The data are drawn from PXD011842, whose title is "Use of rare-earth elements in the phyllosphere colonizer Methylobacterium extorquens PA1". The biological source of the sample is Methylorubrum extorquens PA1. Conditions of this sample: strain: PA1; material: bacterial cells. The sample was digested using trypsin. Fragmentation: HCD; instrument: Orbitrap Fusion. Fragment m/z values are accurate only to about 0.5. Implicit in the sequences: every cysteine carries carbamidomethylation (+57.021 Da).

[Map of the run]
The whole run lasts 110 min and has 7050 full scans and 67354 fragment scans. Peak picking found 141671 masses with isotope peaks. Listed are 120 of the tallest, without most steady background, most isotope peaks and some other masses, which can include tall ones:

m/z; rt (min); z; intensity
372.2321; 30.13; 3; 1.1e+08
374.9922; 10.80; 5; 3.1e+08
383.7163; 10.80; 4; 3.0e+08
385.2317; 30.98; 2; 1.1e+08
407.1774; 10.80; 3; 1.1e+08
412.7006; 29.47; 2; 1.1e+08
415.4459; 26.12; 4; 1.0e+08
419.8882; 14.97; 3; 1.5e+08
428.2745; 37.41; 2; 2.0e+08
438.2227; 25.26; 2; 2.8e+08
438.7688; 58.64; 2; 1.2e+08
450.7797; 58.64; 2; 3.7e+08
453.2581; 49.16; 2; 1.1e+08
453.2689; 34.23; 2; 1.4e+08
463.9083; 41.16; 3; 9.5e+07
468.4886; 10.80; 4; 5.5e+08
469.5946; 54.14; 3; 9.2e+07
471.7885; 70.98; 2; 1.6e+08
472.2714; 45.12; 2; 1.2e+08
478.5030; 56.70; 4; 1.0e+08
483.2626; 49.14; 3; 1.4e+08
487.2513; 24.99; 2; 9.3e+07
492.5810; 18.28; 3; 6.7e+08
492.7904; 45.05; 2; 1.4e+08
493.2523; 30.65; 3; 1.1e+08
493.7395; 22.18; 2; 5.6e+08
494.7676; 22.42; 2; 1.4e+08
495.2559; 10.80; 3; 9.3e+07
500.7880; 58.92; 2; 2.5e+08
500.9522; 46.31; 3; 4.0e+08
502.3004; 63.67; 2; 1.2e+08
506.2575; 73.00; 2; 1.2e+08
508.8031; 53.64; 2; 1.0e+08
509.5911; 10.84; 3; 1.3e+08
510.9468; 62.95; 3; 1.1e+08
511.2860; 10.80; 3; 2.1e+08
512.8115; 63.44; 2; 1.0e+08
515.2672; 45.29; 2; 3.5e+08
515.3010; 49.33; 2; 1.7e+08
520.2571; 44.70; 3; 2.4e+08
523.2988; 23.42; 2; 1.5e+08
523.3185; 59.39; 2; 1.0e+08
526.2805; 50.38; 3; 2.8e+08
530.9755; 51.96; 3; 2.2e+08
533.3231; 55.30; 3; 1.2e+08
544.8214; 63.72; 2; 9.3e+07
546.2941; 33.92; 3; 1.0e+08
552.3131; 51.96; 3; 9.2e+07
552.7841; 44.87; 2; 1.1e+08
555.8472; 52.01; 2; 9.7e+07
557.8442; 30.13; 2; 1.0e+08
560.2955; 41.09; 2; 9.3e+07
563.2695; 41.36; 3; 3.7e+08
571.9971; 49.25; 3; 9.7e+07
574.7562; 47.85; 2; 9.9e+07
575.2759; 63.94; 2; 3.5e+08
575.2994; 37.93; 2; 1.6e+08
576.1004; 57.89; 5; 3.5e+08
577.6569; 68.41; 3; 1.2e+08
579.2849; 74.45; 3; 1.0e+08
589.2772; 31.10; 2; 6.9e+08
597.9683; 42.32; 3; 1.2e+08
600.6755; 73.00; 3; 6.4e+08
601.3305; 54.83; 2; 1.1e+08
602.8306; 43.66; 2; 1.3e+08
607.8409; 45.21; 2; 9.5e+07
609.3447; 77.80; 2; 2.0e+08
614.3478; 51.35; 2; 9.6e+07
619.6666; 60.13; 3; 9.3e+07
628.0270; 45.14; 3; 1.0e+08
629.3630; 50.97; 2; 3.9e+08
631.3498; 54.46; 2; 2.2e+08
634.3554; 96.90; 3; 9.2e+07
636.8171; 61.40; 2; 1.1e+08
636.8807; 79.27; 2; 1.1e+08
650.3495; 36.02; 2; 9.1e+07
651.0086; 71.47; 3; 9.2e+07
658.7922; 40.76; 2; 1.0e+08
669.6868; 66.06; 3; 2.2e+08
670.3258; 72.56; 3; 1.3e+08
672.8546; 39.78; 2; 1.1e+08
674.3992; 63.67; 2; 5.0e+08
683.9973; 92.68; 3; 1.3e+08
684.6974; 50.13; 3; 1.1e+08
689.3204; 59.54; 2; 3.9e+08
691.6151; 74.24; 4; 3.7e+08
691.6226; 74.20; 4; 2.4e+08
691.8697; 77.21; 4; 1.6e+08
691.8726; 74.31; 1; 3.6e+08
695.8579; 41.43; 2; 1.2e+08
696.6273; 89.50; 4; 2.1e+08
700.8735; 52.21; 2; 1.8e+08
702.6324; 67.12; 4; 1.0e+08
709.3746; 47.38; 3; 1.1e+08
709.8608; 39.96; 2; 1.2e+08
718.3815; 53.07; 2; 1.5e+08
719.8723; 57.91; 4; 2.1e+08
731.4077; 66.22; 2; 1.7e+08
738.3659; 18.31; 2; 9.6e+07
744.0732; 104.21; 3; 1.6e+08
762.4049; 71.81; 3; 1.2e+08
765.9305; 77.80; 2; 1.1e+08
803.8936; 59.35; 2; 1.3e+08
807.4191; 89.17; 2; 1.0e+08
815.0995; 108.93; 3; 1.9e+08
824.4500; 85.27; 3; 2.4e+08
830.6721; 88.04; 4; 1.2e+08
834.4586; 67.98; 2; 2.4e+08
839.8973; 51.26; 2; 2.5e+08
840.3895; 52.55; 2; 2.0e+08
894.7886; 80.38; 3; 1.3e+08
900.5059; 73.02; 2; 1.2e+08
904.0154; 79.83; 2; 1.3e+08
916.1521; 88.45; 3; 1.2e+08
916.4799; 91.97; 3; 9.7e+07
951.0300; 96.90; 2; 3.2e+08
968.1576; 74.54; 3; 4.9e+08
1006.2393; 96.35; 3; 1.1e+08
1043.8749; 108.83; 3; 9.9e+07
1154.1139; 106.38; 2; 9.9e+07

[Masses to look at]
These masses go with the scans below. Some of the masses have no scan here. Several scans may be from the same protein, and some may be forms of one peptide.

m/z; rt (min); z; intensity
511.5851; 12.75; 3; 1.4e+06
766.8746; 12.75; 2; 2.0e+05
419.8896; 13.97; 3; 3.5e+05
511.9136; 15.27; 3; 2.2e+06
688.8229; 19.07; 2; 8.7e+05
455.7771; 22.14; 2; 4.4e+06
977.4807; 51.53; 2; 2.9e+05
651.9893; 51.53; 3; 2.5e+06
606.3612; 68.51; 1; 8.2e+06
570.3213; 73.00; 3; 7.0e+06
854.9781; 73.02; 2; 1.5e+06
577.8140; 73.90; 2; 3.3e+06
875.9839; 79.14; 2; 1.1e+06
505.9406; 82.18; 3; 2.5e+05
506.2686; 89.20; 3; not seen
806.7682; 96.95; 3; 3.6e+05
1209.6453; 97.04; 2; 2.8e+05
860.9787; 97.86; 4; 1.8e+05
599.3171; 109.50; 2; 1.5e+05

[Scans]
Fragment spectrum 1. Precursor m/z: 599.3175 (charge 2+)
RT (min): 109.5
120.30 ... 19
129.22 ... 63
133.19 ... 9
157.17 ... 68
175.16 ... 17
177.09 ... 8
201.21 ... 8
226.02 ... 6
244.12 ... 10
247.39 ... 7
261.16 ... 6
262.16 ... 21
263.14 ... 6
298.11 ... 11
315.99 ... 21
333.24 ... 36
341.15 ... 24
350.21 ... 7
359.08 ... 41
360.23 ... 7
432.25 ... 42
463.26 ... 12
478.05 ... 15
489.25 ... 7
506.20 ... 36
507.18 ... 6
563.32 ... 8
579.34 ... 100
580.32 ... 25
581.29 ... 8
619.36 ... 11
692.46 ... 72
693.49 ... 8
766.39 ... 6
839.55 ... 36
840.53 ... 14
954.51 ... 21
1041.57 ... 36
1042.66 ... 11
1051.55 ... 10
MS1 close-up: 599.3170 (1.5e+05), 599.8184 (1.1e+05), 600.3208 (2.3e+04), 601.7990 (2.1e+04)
Matched peaks:
m/z 175.16: y1 +R
m/z 262.16: y2 +S
m/z 333.24: y3 +A
m/z 432.25: y4 +V
m/z 579.34: y5 +F
m/z 692.46: y6 +L
m/z 839.55: y7 +F
m/z 954.51: y8 +D
m/z 478.05: y8^2+
m/z 1041.57: y9 +S
m/z 244.12: b2 +[Carbamyl]-LS
m/z 359.08: b3 +D
m/z 506.20: b4 +F
m/z 619.36: b5 +L
m/z 766.39: b6 +F
m/z 226.02: b2-H2O
m/z 341.15: b3-H2O
m/z 489.25: b4-NH3
m/z 129.22: a1
m/z 157.17: b1 or y1-H2O
m/z 120.30: F immonium
m/z 360.23: b3 isotope
m/z 507.18: b4 isotope
m/z 580.32: y5 isotope
m/z 693.49: y6 isotope
m/z 840.53: y7 isotope
m/z 1042.66: y9 isotope
Best hit: [Carbamyl]-LSDFLFVASR
Match confidence: 0.90

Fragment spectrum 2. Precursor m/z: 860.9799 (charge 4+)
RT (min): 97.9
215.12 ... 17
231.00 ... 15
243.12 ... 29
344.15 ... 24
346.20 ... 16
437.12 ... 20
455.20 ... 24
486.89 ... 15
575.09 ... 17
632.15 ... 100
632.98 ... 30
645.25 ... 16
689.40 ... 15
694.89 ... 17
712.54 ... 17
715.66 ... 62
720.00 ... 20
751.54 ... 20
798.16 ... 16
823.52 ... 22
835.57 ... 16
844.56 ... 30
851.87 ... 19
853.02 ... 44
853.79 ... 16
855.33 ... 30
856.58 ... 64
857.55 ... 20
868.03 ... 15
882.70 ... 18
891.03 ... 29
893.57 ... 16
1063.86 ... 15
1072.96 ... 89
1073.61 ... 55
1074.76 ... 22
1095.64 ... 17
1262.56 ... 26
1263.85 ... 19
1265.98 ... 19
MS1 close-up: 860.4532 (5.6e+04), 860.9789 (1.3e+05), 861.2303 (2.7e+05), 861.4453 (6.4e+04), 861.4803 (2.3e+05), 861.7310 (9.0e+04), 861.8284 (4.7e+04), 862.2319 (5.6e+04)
Matched peaks:
m/z 751.54: y7
m/z 893.57: y9 +AA
m/z 1262.56: y14
m/z 632.15: y14^2+
m/z 855.33: y18^2+
m/z 1072.96: y22^2+
m/z 715.66: y22^3+
m/z 853.02: y26^3+
m/z 243.12: b2 +LE
m/z 344.15: b3 +T
m/z 455.20: b4-H2O
m/z 215.12: a2
m/z 856.58: parent-H2O^4+
Best hit: LETEIDALNANIPPLKSFVLPGGSAAAAALHLAR
Match confidence: 0.60

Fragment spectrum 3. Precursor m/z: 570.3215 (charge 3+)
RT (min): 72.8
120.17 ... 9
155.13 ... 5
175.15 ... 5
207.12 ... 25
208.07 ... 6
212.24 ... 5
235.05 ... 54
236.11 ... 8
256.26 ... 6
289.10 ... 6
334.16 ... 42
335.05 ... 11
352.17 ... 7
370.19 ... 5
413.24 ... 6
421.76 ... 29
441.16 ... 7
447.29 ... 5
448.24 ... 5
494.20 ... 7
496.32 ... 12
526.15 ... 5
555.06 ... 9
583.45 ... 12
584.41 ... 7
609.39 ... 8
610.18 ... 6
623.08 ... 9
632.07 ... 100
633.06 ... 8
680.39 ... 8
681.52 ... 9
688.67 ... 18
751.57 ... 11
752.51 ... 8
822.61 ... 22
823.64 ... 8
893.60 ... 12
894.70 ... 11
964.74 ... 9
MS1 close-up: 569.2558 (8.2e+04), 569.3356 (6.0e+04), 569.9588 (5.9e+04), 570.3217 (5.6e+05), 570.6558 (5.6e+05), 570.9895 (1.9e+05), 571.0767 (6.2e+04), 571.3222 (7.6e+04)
Matched peaks:
m/z 175.15: y1 +R
m/z 496.32: y4 +HLA
m/z 609.39: y5 +L
m/z 680.39: y6 +A
m/z 751.57: y7 +A
m/z 822.61: y8 +A
m/z 893.60: y9 +A
m/z 964.74: y10 +A
m/z 555.06: y12^2+ +GS
m/z 583.45: y13^2+ +G
m/z 632.07: y14^2+ +P
m/z 421.76: y14^3+
m/z 688.67: y15^2+ +L
m/z 235.05: b2 +SF
m/z 334.16: b3 +V
m/z 623.08: y14-H2O^2+
m/z 207.12: a2
m/z 120.17: F immonium
m/z 823.64: y8 isotope
Best hit: SFVLPGGSAAAAALHLAR
Match confidence: 0.99

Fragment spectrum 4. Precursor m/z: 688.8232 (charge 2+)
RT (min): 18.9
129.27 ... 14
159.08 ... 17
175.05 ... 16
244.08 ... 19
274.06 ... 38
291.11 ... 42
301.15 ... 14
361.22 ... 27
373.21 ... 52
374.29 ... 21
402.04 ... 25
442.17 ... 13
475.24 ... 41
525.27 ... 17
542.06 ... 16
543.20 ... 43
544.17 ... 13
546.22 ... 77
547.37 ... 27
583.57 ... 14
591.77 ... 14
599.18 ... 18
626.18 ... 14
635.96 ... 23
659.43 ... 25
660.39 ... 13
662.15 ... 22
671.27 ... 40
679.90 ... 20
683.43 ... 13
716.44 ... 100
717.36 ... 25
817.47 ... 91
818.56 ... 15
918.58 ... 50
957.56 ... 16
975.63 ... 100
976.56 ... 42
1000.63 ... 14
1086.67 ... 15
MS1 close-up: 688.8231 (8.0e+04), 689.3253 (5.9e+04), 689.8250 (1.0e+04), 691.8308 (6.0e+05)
Matched peaks:
m/z 175.05: y1 +R
m/z 361.22: y3 +GE
m/z 475.24: y4 +N
m/z 546.22: y5 +A
m/z 659.43: y6 +L
m/z 716.44: y7 +G
m/z 817.47: y8 +T
m/z 918.58: y9 +T
m/z 975.63: y10 +G
m/z 159.08: b2 +TG
m/z 274.06: b3 +D
m/z 957.56: y10-H2O
m/z 442.17: b5-NH3
m/z 543.20: b6-NH3
m/z 679.90: parent-H2O^2+
m/z 544.17: b6-NH3 isotope
m/z 547.37: y5 isotope
m/z 660.39: y6 isotope
m/z 717.36: y7 isotope
m/z 818.56: y8 isotope
m/z 976.56: y10 isotope
Best hit: TGDQGTTGLANGER
Match confidence: 0.99

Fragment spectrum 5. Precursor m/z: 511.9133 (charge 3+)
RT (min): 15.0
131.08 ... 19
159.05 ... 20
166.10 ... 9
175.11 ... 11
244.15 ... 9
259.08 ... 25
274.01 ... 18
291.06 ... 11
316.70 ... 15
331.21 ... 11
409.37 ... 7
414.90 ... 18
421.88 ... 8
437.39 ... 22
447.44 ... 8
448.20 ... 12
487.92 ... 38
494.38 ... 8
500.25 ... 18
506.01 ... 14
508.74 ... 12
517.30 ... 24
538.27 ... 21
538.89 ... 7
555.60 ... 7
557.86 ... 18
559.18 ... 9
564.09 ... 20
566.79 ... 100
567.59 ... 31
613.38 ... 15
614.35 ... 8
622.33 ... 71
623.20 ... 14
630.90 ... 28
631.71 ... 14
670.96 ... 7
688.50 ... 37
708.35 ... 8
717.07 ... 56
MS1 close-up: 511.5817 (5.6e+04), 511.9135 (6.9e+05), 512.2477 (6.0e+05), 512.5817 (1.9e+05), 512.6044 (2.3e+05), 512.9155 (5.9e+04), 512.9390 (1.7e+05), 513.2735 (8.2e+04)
Compared with scan 4, the neutral mass is about 157.09 Da heavier. Recurring here: scan 4's b2, b3 and y1.
Matched peaks:
m/z 175.11: y1 +R
m/z 331.21: y2 +R
m/z 166.10: y2^2+
m/z 517.30: y4 +GE
m/z 316.70: y5^2+ +N[Deamidated]
m/z 437.39: y8^2+ +GLA
m/z 487.92: y9^2+ +T
m/z 566.79: y11^2+ +GT
m/z 630.90: y12^2+ +Q
m/z 688.50: y13^2+ +D
m/z 717.07: y14^2+ +G
m/z 159.05: b2 +TG
m/z 274.01: b3 +D
m/z 131.08: a2
m/z 500.25: y4-NH3 or b11-H2O^2+
m/z 506.01: parent-H2O^3+
Best hit: TGDQGTTGLAN[Deamidated]GERR
Match confidence: 0.98

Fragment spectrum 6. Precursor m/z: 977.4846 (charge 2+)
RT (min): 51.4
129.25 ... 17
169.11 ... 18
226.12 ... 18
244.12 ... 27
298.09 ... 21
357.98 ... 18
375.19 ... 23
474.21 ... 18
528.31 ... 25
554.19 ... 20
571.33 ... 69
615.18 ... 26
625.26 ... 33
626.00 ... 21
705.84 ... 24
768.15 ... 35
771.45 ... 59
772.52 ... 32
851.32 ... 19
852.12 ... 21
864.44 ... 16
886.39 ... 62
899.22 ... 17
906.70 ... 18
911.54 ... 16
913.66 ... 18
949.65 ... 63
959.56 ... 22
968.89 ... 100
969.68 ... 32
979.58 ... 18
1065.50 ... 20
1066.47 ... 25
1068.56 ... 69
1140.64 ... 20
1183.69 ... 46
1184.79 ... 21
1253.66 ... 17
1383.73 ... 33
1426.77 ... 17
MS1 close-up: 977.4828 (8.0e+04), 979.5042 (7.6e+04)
Matched peaks:
m/z 474.21: y4
m/z 571.33: y5 +P
m/z 1068.56: y9
m/z 1183.69: y10 +D
m/z 1426.77: y13 +GAD
m/z 906.70: y16^2+ +NRD
m/z 528.31: b5
m/z 886.39: b9
m/z 1383.73: b13
m/z 771.45: b8 or y14^2+
m/z 968.89: parent-H2O^2+
m/z 1184.79: y10 isotope
Best hit: AANRDGADDVLWVPGQNR
Match confidence: 0.90

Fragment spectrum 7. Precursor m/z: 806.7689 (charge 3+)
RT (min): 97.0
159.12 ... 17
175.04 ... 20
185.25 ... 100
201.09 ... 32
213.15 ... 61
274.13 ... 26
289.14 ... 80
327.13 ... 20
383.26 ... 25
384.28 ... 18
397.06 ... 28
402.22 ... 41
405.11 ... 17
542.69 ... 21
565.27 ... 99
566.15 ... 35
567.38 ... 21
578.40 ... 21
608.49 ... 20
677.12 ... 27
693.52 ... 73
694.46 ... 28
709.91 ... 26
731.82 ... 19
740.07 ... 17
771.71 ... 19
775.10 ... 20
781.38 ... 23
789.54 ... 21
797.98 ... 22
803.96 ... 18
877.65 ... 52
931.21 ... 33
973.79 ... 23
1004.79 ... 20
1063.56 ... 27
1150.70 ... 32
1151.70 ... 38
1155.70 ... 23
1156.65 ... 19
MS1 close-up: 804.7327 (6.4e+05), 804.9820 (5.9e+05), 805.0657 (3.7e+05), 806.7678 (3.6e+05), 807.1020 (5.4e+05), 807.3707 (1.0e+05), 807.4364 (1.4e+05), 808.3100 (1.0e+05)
Matched peaks:
m/z 175.04: y1 +R
m/z 289.14: y2 +N
m/z 402.22: y3 +L
m/z 565.27: y4 +Y
m/z 693.52: y5 +Q
m/z 877.65: y7 +AL
m/z 1063.56: y9 +GE
m/z 1150.70: y10 +S
m/z 213.15: b2 +LV
m/z 383.26: b4 +VA
m/z 542.69: b11^2+
m/z 1155.70: b12 +A
m/z 578.40: b12^2+
m/z 771.71: b16^2+
m/z 797.98: b17-H2O^2+
m/z 185.25: a2
m/z 566.15: y4 isotope
m/z 694.46: y5 isotope
m/z 1156.65: b12 isotope
Best hit: LVVALSGVESEAISGEALQYLNR
Match confidence: 0.99

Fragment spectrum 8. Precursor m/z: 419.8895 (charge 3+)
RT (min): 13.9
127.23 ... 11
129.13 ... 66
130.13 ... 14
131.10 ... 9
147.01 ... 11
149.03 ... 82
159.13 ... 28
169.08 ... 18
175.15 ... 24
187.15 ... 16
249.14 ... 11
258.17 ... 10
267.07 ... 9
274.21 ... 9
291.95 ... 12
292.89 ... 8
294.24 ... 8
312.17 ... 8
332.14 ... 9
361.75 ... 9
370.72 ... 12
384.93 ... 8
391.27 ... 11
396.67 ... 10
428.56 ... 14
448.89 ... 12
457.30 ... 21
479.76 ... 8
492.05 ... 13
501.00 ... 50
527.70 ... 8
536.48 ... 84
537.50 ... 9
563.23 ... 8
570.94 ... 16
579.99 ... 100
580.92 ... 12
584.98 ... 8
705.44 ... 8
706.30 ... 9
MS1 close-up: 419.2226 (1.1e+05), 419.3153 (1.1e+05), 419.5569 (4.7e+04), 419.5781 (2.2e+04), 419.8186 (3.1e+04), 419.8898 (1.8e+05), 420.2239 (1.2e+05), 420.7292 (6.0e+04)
Matched peaks:
m/z 175.15: y1 +R
m/z 274.21: y2 +V
m/z 457.30: y8^2+
m/z 501.00: y9^2+ +S
m/z 536.48: y10^2+ +A
m/z 579.99: y11^2+ +S
m/z 187.15: b2 +VS
m/z 258.17: b3 +A
m/z 169.08: b2-H2O
m/z 159.13: a2
Best hit: VSASGPEAERVR
Match confidence: 0.99

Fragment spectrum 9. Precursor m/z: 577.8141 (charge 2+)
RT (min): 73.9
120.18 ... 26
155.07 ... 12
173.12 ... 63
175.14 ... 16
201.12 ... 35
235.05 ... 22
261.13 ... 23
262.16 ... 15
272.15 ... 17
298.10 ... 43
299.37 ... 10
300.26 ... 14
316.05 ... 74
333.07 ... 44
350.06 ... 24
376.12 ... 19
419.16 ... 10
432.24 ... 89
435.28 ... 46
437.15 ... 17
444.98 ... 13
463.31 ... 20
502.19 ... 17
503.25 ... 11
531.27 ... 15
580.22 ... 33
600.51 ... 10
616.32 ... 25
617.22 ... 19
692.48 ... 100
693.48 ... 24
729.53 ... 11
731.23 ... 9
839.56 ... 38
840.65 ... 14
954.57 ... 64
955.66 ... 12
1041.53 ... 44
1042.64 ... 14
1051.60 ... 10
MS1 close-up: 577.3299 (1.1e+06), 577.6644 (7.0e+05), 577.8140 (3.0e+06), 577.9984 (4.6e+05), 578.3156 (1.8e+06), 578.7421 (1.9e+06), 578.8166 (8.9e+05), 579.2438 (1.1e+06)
Relative to scan 1, the neutral mass is about 43.01 Da lighter. Shared peaks include scan 1's y1, y3, y4, y6, y7, y8 and y9. Shifted by that mass: that scan's b2 to 201.12, b3 to 316.05, b4 to 463.31.
Matched peaks:
m/z 175.14: y1 +R
m/z 333.07: y3 +AS
m/z 432.24: y4 +V
m/z 692.48: y6 +LF
m/z 839.56: y7 +F
m/z 954.57: y8 +D
m/z 1041.53: y9 +S
m/z 201.12: b2 +LS
m/z 316.05: b3 +D
m/z 463.31: b4 +F
m/z 298.10: b3-H2O
m/z 173.12: a2
m/z 435.28: a4
m/z 120.18: F immonium
m/z 693.48: y6 isotope
m/z 840.65: y7 isotope
m/z 955.66: y8 isotope
m/z 1042.64: y9 isotope
Best hit: LSDFLFVASR
Match confidence: 0.99

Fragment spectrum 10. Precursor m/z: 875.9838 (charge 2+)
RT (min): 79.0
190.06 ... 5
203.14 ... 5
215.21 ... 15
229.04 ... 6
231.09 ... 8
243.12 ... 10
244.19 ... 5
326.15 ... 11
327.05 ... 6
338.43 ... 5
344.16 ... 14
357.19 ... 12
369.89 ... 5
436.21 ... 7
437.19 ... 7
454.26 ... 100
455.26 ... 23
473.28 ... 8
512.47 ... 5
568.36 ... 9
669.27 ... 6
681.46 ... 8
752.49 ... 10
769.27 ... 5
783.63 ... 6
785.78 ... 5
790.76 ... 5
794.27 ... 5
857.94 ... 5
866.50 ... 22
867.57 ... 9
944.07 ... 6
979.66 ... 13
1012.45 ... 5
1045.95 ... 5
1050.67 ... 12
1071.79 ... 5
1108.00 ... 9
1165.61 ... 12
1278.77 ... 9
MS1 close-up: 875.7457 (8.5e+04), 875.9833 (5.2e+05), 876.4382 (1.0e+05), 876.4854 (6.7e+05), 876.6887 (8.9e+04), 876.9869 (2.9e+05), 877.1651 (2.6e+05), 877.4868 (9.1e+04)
Matched peaks:
m/z 357.19: y3 +PLK
m/z 454.26: y4 +P
m/z 681.46: y6 +NI
m/z 752.49: y7 +A
m/z 866.50: y8 +N
m/z 979.66: y9 +L
m/z 1050.67: y10 +A
m/z 1165.61: y11 +D
m/z 1278.77: y12 +I
m/z 243.12: b2 +LE
m/z 344.16: b3 +T
m/z 473.28: b4 +E
m/z 436.21: y4-H2O
m/z 437.19: y4-NH3
m/z 326.15: b3-H2O
m/z 568.36: b5-H2O
m/z 215.21: a2
m/z 867.57: y8 isotope
Best hit: LETEIDALNANIPPLK
Match confidence: 0.99

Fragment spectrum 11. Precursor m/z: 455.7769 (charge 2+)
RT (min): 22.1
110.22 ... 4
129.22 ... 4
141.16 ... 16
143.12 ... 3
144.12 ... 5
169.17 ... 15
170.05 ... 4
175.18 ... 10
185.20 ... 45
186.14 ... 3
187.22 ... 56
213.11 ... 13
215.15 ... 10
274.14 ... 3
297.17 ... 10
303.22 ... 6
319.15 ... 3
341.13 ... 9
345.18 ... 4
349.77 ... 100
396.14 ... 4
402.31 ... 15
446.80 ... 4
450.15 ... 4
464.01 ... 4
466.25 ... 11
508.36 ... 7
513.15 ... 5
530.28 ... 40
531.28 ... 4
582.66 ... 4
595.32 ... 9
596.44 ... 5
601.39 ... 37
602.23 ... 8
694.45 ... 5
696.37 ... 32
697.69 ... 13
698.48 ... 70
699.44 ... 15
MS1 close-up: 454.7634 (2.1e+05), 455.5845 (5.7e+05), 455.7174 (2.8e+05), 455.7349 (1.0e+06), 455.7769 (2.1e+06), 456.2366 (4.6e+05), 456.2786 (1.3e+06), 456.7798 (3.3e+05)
Matched peaks:
m/z 175.18: y1 +R
m/z 303.22: y2 +Q
m/z 402.31: y3 +V
m/z 530.28: y4 +Q
m/z 601.39: y5 +A
m/z 698.48: y6 +P
m/z 349.77: y6^2+
m/z 213.11: b2 +IV
m/z 185.20: a2
m/z 446.80: parent-H2O^2+
m/z 531.28: y4 isotope
m/z 602.23: y5 isotope
m/z 699.44: y6 isotope
Best hit: IVPAQVQR
Match confidence: 0.99

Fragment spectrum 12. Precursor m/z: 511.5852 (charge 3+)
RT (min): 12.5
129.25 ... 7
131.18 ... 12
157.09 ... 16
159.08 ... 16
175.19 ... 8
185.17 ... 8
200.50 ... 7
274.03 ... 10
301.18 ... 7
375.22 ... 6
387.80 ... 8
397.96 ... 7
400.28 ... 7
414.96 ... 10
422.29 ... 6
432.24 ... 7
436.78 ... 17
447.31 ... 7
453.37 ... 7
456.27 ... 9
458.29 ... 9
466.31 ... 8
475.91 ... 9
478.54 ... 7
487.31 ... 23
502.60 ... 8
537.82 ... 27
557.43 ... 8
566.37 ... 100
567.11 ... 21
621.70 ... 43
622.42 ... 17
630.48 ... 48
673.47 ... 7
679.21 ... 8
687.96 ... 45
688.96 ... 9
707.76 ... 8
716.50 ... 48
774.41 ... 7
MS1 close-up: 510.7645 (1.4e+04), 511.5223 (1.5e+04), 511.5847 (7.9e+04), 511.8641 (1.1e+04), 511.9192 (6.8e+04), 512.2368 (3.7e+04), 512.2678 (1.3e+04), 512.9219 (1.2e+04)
Compared with scan 5, the neutral mass is about 0.98 Da lighter. Recurring here: scan 5's b2, b3, y1, y11^2+ and y12^2+.
Matched peaks:
m/z 175.19: y1 +R
m/z 436.78: y8^2+
m/z 487.31: y9^2+ +T
m/z 566.37: y11^2+ +GT
m/z 630.48: y12^2+ +Q
m/z 687.96: y13^2+ +D
m/z 716.50: y14^2+ +G
m/z 159.08: b2 +TG
m/z 274.03: b3 +D
m/z 157.09: y1-H2O
m/z 557.43: y11-H2O^2+
m/z 131.18: a2
Best hit: TGDQGTTGLANGERR
Match confidence: 0.99

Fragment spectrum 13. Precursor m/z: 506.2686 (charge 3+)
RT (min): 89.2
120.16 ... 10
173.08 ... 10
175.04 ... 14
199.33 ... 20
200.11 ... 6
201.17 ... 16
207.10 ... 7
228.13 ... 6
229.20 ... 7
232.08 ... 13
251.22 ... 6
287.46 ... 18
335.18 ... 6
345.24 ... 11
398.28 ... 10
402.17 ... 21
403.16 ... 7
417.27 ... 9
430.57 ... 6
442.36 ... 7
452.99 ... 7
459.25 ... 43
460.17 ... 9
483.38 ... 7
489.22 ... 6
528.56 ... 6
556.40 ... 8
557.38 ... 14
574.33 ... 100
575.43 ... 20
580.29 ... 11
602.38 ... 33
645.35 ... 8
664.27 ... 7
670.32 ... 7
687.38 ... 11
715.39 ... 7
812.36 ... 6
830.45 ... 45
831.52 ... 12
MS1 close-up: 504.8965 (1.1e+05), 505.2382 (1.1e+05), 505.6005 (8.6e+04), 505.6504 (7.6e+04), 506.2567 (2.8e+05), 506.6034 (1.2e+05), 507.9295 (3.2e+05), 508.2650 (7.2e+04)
Matched peaks:
m/z 175.04: y1 +R
m/z 232.08: y2 +G
m/z 345.24: y3 +L
m/z 173.08: y3^2+
m/z 459.25: y5 +GG
m/z 574.33: y6 +N[Deamidated]
m/z 687.38: y7 +L
m/z 251.22: b2 +LH
m/z 398.28: b3 +F
m/z 228.13: b4^2+ +G
m/z 602.38: b5 +F
m/z 715.39: b6 +L
m/z 830.45: b7 +D
m/z 670.32: y7-NH3
m/z 812.36: b7-H2O
m/z 402.17: y4 or y8^2+
m/z 120.16: F immonium
m/z 460.17: y5 isotope
m/z 575.43: y6 isotope
m/z 831.52: b7 isotope
Best hit: LHFGFLDLN[Deamidated]GGLGR
Match confidence: 0.98

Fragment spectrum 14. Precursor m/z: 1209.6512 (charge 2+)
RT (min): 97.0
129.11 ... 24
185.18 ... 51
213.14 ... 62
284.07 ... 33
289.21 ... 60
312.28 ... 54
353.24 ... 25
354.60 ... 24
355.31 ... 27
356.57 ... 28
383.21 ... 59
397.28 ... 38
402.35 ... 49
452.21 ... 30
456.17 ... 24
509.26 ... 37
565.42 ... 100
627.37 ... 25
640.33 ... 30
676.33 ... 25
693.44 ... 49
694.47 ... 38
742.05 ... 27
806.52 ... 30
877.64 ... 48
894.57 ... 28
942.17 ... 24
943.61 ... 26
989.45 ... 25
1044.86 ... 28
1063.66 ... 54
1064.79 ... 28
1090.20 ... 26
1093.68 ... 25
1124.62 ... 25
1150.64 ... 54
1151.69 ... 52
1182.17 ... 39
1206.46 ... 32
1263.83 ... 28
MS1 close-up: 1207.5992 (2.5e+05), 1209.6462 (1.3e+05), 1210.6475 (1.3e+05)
The same neutral mass as scan 7, at another charge and at about the same time. Shared peaks include scan 7's b2, b4, y2, y3, y5, y7, y9 and y10.
Matched peaks:
m/z 289.21: y2 +NR
m/z 402.35: y3 +L
m/z 693.44: y5 +QY
m/z 806.52: y6 +L
m/z 877.64: y7 +A
m/z 1063.66: y9 +GE
m/z 1150.64: y10 +S
m/z 1263.83: y11 +I
m/z 213.14: b2 +LV
m/z 312.28: b3 +V
m/z 383.21: b4 +A
m/z 640.33: b7 +LSG
m/z 676.33: y5-NH3
m/z 185.18: a2
m/z 355.31: a4
m/z 565.42: y4 or b6-H2O
m/z 1064.79: y9 isotope
Best hit: LVVALSGVESEAISGEALQYLNR
Match confidence: 0.99

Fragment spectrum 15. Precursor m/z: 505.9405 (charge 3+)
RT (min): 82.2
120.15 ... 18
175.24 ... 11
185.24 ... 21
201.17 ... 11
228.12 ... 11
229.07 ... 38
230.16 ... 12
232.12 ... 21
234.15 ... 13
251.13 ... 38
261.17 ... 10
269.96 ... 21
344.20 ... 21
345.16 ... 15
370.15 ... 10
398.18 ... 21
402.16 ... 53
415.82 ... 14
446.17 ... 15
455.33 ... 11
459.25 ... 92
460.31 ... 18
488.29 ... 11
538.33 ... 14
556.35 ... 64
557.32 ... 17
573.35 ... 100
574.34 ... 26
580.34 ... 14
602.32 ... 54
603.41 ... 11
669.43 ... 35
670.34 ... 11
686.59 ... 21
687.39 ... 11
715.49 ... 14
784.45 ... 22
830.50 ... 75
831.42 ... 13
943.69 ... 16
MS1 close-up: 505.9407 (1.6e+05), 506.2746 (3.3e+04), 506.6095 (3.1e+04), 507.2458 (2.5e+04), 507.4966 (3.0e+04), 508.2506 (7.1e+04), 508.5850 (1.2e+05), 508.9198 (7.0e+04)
Compared with scan 13, the neutral mass is about 0.98 Da lighter. The peaks in common include that scan's b3, b4^2+, b5, b6, b7, y1, y2 and y5.
Matched peaks:
m/z 175.24: y1 +R
m/z 232.12: y2 +G
m/z 402.16: y4 +GL
m/z 459.25: y5 +G
m/z 573.35: y6 +N
m/z 251.13: b2 +LH
m/z 398.18: b3 +F
m/z 455.33: b4 +G
m/z 228.12: b4^2+
m/z 602.32: b5 +F
m/z 715.49: b6 +L
m/z 830.50: b7 +D
m/z 415.82: b7^2+
m/z 943.69: b8 +L
m/z 370.15: a3
m/z 120.15: F immonium
m/z 460.31: y5 isotope
m/z 574.34: y6 isotope
m/z 603.41: b5 isotope
m/z 831.42: b7 isotope
Best hit: LHFGFLDLNGGLGR
Match confidence: 0.99

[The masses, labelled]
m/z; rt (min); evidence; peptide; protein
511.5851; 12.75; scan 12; TGDQGTTGLANGERR; meaD
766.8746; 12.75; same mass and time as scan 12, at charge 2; TGDQGTTGLANGERR; meaD
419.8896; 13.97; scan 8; VSASGPEAERVR; Beta-ribofuranosylaminobenzene 5'-phosphate synthase family (A0A2N9ATW8)
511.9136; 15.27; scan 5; TGDQGTTGLAN[Deamidated]GERR; meaD
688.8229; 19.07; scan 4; TGDQGTTGLANGER; meaD
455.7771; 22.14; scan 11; IVPAQVQR; meaD
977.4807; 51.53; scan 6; AANRDGADDVLWVPGQNR; meaD
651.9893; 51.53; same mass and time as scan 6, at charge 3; AANRDGADDVLWVPGQNR; meaD
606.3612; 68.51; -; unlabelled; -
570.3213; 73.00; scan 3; SFVLPGGSAAAAALHLAR; meaD
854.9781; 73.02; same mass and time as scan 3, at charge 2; SFVLPGGSAAAAALHLAR; meaD
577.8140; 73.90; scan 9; LSDFLFVASR; meaD
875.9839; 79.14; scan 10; LETEIDALNANIPPLK; meaD
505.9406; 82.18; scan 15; LHFGFLDLNGGLGR; Beta-ribofuranosylaminobenzene 5'-phosphate synthase family (A0A2N9ATW8)
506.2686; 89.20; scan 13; LHFGFLDLN[Deamidated]GGLGR; Beta-ribofuranosylaminobenzene 5'-phosphate synthase family (A0A2N9ATW8)
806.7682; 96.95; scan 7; LVVALSGVESEAISGEALQYLNR; meaD
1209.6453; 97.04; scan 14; LVVALSGVESEAISGEALQYLNR; meaD
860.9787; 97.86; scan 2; LETEIDALNANIPPLKSFVLPGGSAAAAALHLAR (uncertain); meaD, if the peptide is right
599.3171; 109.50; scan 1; [Carbamyl]-LSDFLFVASR; meaD

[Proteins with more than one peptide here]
- Scans 1, 3, 4, 5, 6, 7, 9, 10, 11, 12 and 14: 8 peptides of Corrinoid adenosyltransferase (meaD, Q6TRS3, Methylorubrum extorquens). These scans cover residues 11-25, 90-131 and 140-190 of its 190 residues. Scan 2 may belong here too.
- Scans 8, 13 and 15: 2 peptides of Beta-ribofuranosylaminobenzene 5'-phosphate synthase family (TK0001_4146, A0A2N9ATW8, Methylorubrum extorquens). These scans cover residues 143-156 and 180-191 of its 443 residues.